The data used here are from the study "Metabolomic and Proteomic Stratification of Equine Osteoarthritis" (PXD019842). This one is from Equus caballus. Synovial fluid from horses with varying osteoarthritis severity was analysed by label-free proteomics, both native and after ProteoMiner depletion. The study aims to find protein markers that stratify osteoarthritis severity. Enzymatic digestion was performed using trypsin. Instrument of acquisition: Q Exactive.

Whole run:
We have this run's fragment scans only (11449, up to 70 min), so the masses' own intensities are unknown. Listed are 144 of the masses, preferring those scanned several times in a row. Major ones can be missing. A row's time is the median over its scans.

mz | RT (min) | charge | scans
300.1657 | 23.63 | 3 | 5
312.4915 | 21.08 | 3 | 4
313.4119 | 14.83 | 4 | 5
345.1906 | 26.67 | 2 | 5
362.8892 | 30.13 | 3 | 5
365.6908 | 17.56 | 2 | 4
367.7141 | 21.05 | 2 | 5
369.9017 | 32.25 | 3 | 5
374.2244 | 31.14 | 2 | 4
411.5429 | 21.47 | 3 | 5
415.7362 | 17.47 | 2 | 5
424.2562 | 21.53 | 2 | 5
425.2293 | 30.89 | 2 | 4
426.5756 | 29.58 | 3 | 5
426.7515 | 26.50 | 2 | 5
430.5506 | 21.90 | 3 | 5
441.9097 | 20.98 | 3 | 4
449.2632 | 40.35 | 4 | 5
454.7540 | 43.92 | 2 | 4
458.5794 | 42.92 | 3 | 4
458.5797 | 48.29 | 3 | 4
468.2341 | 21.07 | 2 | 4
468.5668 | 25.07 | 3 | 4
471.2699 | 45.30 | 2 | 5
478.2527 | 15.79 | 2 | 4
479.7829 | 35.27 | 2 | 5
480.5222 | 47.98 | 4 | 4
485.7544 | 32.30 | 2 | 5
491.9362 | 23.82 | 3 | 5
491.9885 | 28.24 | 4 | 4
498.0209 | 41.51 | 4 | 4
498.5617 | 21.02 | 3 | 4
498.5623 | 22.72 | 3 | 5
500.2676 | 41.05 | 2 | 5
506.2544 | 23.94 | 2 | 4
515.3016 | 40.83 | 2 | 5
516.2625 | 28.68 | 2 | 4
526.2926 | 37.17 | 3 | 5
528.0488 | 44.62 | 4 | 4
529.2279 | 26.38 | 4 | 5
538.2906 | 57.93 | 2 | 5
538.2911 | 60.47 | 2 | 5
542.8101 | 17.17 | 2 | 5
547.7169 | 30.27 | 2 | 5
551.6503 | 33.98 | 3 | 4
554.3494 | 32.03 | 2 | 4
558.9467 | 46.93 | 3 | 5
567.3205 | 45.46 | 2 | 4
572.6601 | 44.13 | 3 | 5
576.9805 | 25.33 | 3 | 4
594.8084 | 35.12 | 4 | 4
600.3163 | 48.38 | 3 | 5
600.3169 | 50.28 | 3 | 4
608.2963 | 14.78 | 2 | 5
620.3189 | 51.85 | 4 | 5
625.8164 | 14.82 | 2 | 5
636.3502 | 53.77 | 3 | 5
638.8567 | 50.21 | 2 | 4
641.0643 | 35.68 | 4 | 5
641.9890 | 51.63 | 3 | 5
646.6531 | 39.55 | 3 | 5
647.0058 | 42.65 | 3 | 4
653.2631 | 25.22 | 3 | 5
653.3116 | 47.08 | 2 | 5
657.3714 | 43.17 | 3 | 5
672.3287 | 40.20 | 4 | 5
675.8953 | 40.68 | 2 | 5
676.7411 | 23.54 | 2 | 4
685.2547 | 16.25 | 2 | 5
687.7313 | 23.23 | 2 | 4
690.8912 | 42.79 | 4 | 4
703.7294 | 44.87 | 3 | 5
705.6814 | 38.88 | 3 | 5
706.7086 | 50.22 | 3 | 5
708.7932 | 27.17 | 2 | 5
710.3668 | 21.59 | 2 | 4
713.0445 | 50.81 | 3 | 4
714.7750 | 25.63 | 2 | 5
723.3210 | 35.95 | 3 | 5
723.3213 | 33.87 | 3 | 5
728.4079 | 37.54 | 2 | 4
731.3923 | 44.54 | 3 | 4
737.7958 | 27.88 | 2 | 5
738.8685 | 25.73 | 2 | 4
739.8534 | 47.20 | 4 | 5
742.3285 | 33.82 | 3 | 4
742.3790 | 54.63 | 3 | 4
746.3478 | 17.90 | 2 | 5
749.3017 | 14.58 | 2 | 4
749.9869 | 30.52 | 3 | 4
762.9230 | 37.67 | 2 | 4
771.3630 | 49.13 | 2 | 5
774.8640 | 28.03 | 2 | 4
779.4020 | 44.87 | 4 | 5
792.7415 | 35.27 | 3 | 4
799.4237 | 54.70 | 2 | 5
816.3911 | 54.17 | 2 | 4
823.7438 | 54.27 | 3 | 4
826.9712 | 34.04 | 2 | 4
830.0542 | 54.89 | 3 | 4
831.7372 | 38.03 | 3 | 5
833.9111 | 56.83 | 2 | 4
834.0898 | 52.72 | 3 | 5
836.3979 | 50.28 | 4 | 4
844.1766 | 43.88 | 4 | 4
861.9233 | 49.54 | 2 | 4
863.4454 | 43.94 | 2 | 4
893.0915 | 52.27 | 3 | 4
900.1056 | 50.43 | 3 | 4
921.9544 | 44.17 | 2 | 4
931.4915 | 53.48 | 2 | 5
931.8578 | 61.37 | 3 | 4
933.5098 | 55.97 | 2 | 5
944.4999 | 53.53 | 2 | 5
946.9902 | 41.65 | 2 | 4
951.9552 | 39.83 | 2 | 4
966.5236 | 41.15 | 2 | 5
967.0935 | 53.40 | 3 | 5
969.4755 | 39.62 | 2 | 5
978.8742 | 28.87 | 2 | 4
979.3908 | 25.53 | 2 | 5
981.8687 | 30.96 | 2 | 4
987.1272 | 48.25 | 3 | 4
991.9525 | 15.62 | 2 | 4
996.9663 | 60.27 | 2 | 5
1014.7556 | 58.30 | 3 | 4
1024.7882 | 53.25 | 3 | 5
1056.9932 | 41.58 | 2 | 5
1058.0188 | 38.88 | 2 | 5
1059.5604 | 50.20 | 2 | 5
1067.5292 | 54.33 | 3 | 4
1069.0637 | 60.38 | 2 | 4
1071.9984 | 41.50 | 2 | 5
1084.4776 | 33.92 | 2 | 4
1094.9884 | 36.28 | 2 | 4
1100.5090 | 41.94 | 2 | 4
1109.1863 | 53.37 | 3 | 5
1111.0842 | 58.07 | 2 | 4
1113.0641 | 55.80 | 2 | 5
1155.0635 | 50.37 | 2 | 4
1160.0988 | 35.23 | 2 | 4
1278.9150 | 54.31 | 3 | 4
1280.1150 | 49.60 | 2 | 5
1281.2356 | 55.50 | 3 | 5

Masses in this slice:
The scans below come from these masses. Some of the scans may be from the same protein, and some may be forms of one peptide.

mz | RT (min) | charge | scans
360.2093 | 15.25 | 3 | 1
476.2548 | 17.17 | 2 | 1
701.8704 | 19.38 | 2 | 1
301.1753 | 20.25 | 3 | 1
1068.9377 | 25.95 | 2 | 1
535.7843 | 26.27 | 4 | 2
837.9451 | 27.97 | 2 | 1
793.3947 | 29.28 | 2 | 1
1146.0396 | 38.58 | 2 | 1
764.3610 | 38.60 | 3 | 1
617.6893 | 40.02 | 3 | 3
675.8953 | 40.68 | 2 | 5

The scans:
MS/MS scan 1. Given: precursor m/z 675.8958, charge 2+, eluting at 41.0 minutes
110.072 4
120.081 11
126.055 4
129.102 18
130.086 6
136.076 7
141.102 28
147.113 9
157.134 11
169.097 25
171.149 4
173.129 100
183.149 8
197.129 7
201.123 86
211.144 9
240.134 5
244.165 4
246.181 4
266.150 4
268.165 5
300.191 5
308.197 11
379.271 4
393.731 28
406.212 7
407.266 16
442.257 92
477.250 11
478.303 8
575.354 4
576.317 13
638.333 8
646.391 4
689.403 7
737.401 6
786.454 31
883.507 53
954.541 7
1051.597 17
Peak labels:
- y1-H2O, 129.102
- y1-NH3, 130.086
- int. PA-CO, 141.102
- y1, 147.113
- int. PA, 169.097
- a2, 173.129
- int. PL-CO, 183.149
- int. VP, 197.129
- b2, 201.123
- int. PL, 211.144
- y2, 246.181
- int. PAP, 266.150
- int. VPA, 268.165
- b3, 300.191
- int. PPL, 308.197
- y7 2+, 393.731
- y3, 406.212
- int. PPLV, 407.266
- y8 2+, 442.257
- y4, 477.250
- int. PPLVA, 478.303
- int. PAPPLV, 575.354
- y5, 576.317
- int. PPLVAC[Carbamidomethyl], 638.333
- y6, 689.403
- y7, 786.454
- y8, 883.507
- y9, 954.541
- y10, 1051.597
Proposed peptide: SIVPAPPLVAC[Carbamidomethyl]VK (confidence 0.99)

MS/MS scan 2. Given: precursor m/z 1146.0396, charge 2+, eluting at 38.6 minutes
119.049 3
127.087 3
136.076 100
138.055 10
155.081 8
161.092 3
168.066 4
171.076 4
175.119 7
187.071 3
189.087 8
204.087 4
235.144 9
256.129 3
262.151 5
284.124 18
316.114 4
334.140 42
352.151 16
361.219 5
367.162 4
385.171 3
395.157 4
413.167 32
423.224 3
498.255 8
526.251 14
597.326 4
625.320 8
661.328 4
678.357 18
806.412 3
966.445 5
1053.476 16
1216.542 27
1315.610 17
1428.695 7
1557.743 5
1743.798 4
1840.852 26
Peak labels:
- int. PG-CO, 127.087
- immonium Y, 136.076
- int. PG, 155.081
- a2, 161.092
- b2-H2O, 171.076
- y1, 175.119
- int. GE, 187.071
- b2, 189.087
- y2, 262.151
- int. PGE, 284.124
- int. GEE, 316.114
- b3-H2O, 334.140
- b3, 352.151
- y3, 361.219
- int. PGEE, 413.167
- int. PGEEI, 526.251
- int. PGEEIV, 625.320
- y6-NH3, 661.328
- y6, 678.357
- y7, 806.412
- y8, 966.445
- y9, 1053.476
- y10, 1216.542
- y11, 1315.610
- y12, 1428.695
- y13, 1557.743
- y15, 1743.798
- y16, 1840.852
Proposed peptide: TSYVPGEEIVYSC[Carbamidomethyl]QPGYVSR (confidence 0.99)

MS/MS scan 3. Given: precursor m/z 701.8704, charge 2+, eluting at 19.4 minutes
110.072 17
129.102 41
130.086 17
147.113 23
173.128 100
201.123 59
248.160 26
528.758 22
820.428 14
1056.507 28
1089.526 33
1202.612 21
Peak labels:
- immonium H, 110.072
- y1-H2O, 129.102
- y1-NH3, 130.086
- y1, 147.113
- a2, 173.128
- b2, 201.123
- y2, 248.160
- b10 2+, 528.758
- y7, 820.428
- b10, 1056.507
- y10, 1089.526
- y11, 1202.612
Proposed peptide: TVIGPDGHKEVTK and a sodium ion in place of a proton (+21.982 Da), position not fixed by the fragments (confidence 0.90)

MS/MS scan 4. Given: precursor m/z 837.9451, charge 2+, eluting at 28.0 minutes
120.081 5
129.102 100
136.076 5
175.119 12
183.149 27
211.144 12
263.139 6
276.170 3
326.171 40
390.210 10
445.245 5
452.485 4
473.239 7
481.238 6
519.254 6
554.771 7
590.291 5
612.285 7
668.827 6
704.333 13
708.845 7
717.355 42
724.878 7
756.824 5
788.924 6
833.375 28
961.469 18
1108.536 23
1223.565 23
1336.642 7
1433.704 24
Peak labels:
- immonium F, 120.081
- y1, 175.119
- int. PL-CO, 183.149
- int. PL, 211.144
- int. FK, 276.170
- int. PLD, 326.171
- y3, 390.210
- int. PLDF, 473.239
- y8 2+, 481.238
- y4, 519.254
- y9 2+, 554.771
- y5, 590.291
- y10 2+, 612.285
- y11 2+, 668.827
- y6, 704.333
- y12-NH3 2+, 708.845
- y12 2+, 717.355
- y7, 833.375
- y8, 961.469
- y9, 1108.536
- y10, 1223.565
- y11, 1336.642
- y12, 1433.704
Proposed peptide: LKPLDFKENAEQSR (confidence 0.99)

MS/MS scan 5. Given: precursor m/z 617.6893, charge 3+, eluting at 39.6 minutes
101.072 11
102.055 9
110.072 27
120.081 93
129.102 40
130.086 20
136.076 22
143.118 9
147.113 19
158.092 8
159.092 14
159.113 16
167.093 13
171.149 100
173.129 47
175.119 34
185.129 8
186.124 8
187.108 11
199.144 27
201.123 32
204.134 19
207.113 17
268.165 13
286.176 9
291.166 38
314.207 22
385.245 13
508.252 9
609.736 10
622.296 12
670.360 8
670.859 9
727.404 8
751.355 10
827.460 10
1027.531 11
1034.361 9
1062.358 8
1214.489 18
Peak labels:
- immonium Q, 101.072
- immonium H, 110.072
- y1-H2O, 129.102
- y1-NH3, 130.086
- y1, 147.113
- immonium W, 159.092
- a2, 171.149
- y2-H2O, 186.124
- y2-NH3, 187.108
- b2, 199.144
- y2, 204.134
- b3-H2O, 268.165
- b3, 286.176
- y3, 291.166
- int. SIL, 314.207
- int. SILA, 385.245
- y11 2+, 670.360
- y11 2+ M+1, 670.859
- y8, 1027.531
Proposed peptide: VVSILAIQH[Carbamidomethyl]KDWLSGK (confidence 0.25); or VVSILAIQHK[Carbamidomethyl]DWLSGK (confidence 0.10); or VVSILAIQHKD[Carbamidomethyl]WLSGK (confidence 0.05)
Same sequence; the site is what is uncertain.

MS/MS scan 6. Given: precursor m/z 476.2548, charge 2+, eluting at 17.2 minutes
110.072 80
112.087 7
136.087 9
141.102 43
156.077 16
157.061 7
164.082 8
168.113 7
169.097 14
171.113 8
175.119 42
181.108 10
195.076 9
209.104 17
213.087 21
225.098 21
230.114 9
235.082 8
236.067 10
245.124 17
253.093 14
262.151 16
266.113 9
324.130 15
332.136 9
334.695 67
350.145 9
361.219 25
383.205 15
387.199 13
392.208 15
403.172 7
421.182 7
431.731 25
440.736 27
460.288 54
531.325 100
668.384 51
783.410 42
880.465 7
Peak labels:
- immonium H, 110.072
- immonium R-NH3, 112.087
- a2, 141.102
- b2, 169.097
- int. AV, 171.113
- y1, 175.119
- int. HA-CO, 181.108
- int. HA, 209.104
- int. PN[Deamidated], 213.087
- int. N[Deamidated]H-CO, 225.098
- y2-NH3, 245.124
- int. N[Deamidated]H, 253.093
- y2, 262.151
- b3-H2O, 266.113
- int. N[Deamidated]HA, 324.130
- y6 2+, 334.695
- int. PN[Deamidated]H, 350.145
- y3, 361.219
- y7-H2O 2+, 383.205
- y7 2+, 392.208
- b4-H2O, 403.172
- b4, 421.182
- y8-H2O 2+, 431.731
- y8 2+, 440.736
- y4, 460.288
- y5, 531.325
- y6, 668.384
- y7, 783.410
- y8, 880.465
Proposed peptide: APN[Deamidated]HAVVSR (confidence 0.99)

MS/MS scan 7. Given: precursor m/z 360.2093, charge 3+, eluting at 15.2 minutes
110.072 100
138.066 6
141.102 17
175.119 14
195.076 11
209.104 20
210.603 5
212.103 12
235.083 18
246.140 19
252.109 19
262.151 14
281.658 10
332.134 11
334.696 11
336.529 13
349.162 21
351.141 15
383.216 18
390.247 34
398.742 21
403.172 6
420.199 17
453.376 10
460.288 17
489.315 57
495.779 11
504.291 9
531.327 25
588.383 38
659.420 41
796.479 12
Peak labels:
- immonium H, 110.072
- a2, 141.102
- int. HA, 209.104
- b4 2+, 210.603
- int. PN, 212.103
- int. NH, 252.109
- y9 3+, 336.529
- int. PNH, 349.162
- y3, 390.247
- y7 2+, 398.742
- b4-NH3, 403.172
- b4, 420.199
- y4, 489.315
- y9-NH3 2+, 495.779
- y9 2+, 504.291
- y5, 588.383
- y6, 659.420
- y7, 796.479
Proposed peptide: APNHAVVSRK (confidence 0.99)

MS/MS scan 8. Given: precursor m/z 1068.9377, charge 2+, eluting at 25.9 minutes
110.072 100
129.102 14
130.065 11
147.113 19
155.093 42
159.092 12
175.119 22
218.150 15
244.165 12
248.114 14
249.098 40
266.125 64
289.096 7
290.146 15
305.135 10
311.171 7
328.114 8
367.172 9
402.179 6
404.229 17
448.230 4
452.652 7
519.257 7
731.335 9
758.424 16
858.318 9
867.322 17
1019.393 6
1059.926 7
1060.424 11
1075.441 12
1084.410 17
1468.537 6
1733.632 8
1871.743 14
Peak labels:
- immonium H, 110.072
- y1-H2O, 129.102
- y1, 147.113
- immonium W, 159.092
- y2, 218.150
- b2-H2O, 248.114
- b2-NH3, 249.098
- b2, 266.125
- int. PDD, 328.114
- b3, 367.172
- y3, 404.229
- b4-H2O, 448.230
- y4, 519.257
- y6, 731.335
- b15-H2O 2+, 858.318
- b15 2+, 867.322
- parent-H2O 2+, 1059.926
- parent-NH3 2+, 1060.424
- b9, 1075.441
- b15, 1733.632
- y16, 1871.743
Proposed peptide: HQTVEQNTDGC[Carbamidomethyl]NPDDWAK, carrying a sodium ion in place of a proton (+21.982 Da) at an undetermined site (confidence 0.40)

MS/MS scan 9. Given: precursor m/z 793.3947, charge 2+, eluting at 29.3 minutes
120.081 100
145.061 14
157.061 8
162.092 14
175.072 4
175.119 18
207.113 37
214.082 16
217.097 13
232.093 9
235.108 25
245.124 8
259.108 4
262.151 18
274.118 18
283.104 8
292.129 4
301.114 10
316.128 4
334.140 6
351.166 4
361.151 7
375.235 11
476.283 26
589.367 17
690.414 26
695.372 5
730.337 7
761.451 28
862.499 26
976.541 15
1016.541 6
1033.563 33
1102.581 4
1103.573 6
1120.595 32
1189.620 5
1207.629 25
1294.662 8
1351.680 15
Peak labels: no ion series assigned
Proposed peptide: none found

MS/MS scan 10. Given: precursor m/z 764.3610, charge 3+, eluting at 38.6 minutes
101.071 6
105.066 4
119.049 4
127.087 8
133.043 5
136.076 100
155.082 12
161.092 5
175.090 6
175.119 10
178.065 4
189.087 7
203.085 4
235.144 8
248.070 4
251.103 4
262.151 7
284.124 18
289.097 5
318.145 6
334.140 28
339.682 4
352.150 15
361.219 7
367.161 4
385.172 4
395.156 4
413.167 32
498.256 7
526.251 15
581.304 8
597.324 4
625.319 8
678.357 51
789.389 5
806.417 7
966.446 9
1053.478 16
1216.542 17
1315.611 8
Same neutral mass as scan 2, in a different charge state and at about the same time. Shared peaks include scan 2's y2, y3, y6, y7, y8, y9, y10 and y11.
Peak labels:
- immonium Q, 101.071
- int. PG-CO, 127.087
- immonium C(cam), 133.043
- immonium Y, 136.076
- int. PG, 155.082
- a2, 161.092
- y1, 175.119
- b2, 189.087
- int. SC[Carbamidomethyl], 248.070
- int. SY, 251.103
- y2, 262.151
- int. PGE, 284.124
- int. C[Carbamidomethyl]Q, 289.097
- int. PGY, 318.145
- b3-H2O, 334.140
- y6 2+, 339.682
- b3, 352.150
- y3, 361.219
- int. PGEE, 413.167
- int. PGEEI, 526.251
- y5, 581.304
- int. PGEEIV, 625.319
- y6, 678.357
- y7-NH3, 789.389
- y7, 806.417
- y8, 966.446
- y9, 1053.478
- y10, 1216.542
- y11, 1315.611
Proposed peptide: TSYVPGEEIVYSC[Carbamidomethyl]QPGYVSR (confidence 0.99)

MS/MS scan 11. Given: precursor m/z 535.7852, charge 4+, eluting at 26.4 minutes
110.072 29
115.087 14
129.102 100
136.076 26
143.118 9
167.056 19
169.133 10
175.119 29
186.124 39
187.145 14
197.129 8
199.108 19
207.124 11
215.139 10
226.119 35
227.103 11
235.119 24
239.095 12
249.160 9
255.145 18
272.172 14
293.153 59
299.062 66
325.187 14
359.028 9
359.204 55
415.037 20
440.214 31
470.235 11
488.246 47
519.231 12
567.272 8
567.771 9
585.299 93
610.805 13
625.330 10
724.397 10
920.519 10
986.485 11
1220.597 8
Peak labels:
- immonium H, 110.072
- a2, 129.102
- int. PV-CO, 169.133
- y1, 175.119
- int. GK, 186.124
- int. PV, 197.129
- int. PE-CO, 199.108
- int. PH-CO, 207.124
- int. PQ, 226.119
- int. PE, 227.103
- int. PH, 235.119
- y2-NH3, 255.145
- y2, 272.172
- y5 2+, 293.153
- int. PQV, 325.187
- y3, 359.204
- int. PQVD, 440.214
- y4-H2O, 470.235
- y4, 488.246
- y5, 585.299
- y12 2+, 610.805
- b7, 724.397
- b9, 920.519
- y10, 986.485
- y12, 1220.597
Proposed peptide: VGKPQVDPVPHGTGSVPESPR (confidence 0.90)

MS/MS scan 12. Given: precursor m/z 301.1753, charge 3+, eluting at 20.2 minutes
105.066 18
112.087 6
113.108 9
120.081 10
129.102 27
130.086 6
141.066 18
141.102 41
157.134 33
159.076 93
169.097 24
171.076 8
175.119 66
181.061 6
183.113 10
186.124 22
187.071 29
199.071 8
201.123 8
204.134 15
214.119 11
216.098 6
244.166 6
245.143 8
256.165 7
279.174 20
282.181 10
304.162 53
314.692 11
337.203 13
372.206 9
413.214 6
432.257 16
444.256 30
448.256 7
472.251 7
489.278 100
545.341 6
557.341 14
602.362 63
Peak labels:
- immonium R-NH3, 112.087
- y1, 175.119
- a2, 201.123
- y2, 304.162
- y6 2+, 337.203
- y5, 602.362
Proposed peptide: LDAKAVER (confidence 0.85); or EVAGLREK (confidence 0.05)
The evidence is split between these peptides.

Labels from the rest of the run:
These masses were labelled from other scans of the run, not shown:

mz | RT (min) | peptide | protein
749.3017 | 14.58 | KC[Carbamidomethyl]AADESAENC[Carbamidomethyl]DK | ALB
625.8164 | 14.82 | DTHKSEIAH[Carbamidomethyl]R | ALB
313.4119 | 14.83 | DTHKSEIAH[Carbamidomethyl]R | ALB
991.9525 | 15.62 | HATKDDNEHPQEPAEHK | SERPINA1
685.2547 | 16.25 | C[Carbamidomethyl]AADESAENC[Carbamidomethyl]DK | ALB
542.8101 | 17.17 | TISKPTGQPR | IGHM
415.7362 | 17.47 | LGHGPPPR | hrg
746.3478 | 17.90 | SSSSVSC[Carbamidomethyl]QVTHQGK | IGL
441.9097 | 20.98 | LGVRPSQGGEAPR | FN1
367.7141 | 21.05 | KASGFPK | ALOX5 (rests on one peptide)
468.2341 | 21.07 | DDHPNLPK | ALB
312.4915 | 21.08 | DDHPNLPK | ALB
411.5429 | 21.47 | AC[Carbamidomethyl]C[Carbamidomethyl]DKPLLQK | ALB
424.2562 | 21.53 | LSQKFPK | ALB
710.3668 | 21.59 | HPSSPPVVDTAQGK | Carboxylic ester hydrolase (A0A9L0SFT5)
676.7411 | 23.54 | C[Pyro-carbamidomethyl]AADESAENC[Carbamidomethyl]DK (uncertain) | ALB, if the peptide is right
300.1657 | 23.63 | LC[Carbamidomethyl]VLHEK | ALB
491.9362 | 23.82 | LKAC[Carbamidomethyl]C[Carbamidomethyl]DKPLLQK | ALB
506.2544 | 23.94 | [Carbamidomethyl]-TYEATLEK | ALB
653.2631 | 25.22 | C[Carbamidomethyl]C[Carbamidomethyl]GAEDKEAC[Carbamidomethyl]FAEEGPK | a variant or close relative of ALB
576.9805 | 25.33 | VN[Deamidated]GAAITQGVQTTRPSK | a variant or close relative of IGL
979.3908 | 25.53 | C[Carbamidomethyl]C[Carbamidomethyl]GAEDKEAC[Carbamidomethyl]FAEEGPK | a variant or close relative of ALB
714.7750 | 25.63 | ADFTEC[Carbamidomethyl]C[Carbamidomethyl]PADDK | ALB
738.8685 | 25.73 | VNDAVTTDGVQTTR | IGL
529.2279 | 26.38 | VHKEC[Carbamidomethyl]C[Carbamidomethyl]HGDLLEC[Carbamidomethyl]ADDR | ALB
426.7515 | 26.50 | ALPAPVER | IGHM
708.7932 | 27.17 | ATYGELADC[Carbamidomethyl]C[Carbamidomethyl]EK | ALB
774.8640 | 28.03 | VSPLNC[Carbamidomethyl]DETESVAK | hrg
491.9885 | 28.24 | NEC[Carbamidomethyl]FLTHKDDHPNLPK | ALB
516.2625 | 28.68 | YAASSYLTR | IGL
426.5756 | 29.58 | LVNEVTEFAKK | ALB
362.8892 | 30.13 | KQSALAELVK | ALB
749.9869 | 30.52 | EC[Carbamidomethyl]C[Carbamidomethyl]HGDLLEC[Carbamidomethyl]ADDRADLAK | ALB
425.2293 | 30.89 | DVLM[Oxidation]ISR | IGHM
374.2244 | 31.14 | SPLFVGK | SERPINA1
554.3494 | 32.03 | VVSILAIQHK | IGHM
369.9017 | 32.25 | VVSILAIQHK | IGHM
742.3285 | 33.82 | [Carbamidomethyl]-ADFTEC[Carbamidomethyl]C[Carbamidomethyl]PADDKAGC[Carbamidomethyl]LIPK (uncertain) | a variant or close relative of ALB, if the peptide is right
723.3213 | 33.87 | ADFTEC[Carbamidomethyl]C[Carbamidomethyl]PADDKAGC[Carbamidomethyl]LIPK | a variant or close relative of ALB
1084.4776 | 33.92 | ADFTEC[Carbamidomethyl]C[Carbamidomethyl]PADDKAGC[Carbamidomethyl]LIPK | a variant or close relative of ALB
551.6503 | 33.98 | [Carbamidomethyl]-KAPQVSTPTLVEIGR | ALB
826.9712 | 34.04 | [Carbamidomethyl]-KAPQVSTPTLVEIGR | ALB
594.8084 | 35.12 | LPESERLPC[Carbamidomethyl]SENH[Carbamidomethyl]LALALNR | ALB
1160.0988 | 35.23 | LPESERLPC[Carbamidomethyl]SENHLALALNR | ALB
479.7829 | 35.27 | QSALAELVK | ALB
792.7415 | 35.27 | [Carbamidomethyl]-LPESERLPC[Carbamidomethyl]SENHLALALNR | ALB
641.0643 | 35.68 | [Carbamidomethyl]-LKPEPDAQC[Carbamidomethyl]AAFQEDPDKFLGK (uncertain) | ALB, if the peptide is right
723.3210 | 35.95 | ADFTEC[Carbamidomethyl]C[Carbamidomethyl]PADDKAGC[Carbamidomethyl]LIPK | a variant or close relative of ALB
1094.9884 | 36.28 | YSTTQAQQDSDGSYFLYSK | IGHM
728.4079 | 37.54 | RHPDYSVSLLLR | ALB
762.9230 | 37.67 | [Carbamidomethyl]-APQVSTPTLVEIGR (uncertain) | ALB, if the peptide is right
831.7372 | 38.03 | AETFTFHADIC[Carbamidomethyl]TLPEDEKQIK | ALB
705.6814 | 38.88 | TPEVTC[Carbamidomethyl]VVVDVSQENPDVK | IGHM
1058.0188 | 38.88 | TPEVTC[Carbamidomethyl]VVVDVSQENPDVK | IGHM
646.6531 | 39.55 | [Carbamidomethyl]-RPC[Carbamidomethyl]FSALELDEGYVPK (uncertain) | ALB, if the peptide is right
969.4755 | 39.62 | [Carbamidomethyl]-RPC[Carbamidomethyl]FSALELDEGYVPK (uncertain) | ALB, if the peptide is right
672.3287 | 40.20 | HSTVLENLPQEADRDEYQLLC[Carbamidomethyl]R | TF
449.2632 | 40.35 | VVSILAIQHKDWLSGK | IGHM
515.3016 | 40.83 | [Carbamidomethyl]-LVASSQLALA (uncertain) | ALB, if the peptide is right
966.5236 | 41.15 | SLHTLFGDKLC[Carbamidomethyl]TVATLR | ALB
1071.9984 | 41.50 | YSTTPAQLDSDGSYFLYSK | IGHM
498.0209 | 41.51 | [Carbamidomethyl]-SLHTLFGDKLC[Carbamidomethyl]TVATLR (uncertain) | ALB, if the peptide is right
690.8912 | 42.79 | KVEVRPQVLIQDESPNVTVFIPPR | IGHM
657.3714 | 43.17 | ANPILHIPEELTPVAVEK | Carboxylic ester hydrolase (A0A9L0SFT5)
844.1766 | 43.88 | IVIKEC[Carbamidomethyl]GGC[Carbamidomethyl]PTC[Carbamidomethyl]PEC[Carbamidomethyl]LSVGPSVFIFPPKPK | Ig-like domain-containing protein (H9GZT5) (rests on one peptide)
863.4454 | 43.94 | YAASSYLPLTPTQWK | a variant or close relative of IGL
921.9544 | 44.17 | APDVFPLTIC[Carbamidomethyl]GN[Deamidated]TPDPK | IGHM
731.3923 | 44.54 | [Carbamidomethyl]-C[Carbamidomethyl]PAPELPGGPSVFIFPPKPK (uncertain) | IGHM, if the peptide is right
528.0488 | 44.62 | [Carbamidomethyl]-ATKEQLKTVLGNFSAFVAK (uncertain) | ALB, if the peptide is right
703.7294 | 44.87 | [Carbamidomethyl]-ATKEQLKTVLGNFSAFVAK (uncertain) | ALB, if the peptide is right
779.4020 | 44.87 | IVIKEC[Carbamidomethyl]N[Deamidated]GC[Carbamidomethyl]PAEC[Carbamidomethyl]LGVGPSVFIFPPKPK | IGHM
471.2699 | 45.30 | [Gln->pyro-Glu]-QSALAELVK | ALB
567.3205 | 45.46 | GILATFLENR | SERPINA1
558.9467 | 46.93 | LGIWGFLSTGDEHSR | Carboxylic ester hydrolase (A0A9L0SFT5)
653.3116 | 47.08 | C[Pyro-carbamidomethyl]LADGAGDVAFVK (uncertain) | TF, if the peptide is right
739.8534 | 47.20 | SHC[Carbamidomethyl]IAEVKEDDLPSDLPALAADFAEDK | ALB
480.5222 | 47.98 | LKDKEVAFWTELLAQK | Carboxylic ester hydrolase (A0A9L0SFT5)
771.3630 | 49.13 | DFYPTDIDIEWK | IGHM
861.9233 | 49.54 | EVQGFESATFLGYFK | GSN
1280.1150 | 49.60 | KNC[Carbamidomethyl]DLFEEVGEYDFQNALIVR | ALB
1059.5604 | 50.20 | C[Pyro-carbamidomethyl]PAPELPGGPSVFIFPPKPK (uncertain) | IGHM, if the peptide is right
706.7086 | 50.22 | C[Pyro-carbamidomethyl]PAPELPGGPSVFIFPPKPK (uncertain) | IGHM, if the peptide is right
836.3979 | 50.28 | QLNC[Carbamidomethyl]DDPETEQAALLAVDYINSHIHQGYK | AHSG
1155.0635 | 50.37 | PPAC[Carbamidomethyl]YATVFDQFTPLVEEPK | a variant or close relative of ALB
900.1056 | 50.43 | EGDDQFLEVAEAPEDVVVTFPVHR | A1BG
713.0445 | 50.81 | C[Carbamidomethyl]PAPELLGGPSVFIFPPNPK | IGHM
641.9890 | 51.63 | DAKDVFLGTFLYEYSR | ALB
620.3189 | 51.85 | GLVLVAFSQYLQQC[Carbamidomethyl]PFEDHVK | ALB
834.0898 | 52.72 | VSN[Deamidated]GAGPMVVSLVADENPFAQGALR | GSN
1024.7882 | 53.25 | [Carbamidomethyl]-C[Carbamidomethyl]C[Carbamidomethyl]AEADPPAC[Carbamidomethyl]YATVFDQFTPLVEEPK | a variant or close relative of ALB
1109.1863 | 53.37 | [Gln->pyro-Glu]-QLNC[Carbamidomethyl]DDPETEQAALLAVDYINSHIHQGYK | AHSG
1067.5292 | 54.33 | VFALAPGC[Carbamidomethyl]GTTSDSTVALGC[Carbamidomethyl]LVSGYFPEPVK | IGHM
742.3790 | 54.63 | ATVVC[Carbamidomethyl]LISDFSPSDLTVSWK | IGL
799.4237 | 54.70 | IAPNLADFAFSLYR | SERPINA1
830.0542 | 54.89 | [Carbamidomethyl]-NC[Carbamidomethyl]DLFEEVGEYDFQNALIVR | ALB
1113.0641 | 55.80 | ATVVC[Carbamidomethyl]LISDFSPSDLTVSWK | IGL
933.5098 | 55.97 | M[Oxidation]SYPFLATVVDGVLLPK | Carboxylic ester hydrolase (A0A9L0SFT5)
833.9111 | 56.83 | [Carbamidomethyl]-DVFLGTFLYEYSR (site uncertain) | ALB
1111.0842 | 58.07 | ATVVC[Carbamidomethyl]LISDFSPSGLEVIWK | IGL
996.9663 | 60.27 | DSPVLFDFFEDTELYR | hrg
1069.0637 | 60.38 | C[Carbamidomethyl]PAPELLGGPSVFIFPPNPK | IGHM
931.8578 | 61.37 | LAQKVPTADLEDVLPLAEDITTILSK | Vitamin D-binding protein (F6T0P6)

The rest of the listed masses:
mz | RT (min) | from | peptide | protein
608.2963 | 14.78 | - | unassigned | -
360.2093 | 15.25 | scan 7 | APNHAVVSRK | TF
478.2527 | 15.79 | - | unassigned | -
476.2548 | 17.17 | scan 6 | APN[Deamidated]HAVVSR | TF
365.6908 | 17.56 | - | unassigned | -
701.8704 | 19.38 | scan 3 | TVIGPDGHKEVTK + a sodium ion in place of a proton (+21.982 Da) (site open) | FGA
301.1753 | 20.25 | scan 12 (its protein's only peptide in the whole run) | LDAKAVER | CDADC1 (rests on one peptide)
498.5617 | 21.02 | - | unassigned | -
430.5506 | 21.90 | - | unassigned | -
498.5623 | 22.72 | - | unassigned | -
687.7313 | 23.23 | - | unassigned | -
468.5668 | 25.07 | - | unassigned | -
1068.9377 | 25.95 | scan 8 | HQTVEQNTDGC[Carbamidomethyl]NPDDWAK with a sodium ion in place of a proton (+21.982 Da) (unlocalised) (only a guess) | a variant or close relative of TF, if the peptide is right
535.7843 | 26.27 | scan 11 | VGKPQVDPVPHGTGSVPESPR | FGA
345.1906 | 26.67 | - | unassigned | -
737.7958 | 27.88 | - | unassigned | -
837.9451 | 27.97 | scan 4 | LKPLDFKENAEQSR | SERPINC1
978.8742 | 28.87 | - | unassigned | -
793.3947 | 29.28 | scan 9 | unassigned | -
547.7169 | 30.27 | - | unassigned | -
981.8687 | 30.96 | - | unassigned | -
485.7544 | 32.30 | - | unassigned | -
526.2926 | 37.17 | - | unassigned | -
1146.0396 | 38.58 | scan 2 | TSYVPGEEIVYSC[Carbamidomethyl]QPGYVSR | APOH
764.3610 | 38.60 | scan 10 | TSYVPGEEIVYSC[Carbamidomethyl]QPGYVSR | APOH
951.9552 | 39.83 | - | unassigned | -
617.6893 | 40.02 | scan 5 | VVSILAIQH[Carbamidomethyl]KDWLSGK (only a guess) | IGHM, if the peptide is right
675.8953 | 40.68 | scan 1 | SIVPAPPLVAC[Carbamidomethyl]VK | TF
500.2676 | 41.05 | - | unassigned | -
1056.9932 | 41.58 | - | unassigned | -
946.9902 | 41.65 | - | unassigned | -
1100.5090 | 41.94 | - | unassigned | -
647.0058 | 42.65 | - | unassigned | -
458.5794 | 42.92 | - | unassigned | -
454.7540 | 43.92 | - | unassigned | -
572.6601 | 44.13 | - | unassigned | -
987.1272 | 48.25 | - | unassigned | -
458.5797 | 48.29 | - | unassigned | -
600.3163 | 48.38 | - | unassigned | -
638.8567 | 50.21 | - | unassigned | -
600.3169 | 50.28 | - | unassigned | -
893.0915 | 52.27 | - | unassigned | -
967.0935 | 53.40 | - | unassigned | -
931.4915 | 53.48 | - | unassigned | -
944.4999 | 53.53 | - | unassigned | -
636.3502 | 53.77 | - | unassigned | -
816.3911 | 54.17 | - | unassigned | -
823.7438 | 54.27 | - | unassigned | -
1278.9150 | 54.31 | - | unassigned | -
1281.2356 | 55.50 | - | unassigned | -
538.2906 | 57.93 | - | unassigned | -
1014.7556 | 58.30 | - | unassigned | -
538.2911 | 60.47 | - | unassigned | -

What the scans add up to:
- Scans 1, 6 and 7: 3 peptides of Serotransferrin (TF, P27425). These scans cover residues 45-57 and 609-618 of its 706 residues. Scan 8 may belong here too.
- Scans 3 and 11: 2 peptides of Fibrinogen alpha chain (FGA, A0A3Q2HTG2). These scans cover residues 264-284 and 574-586 of its 733 residues.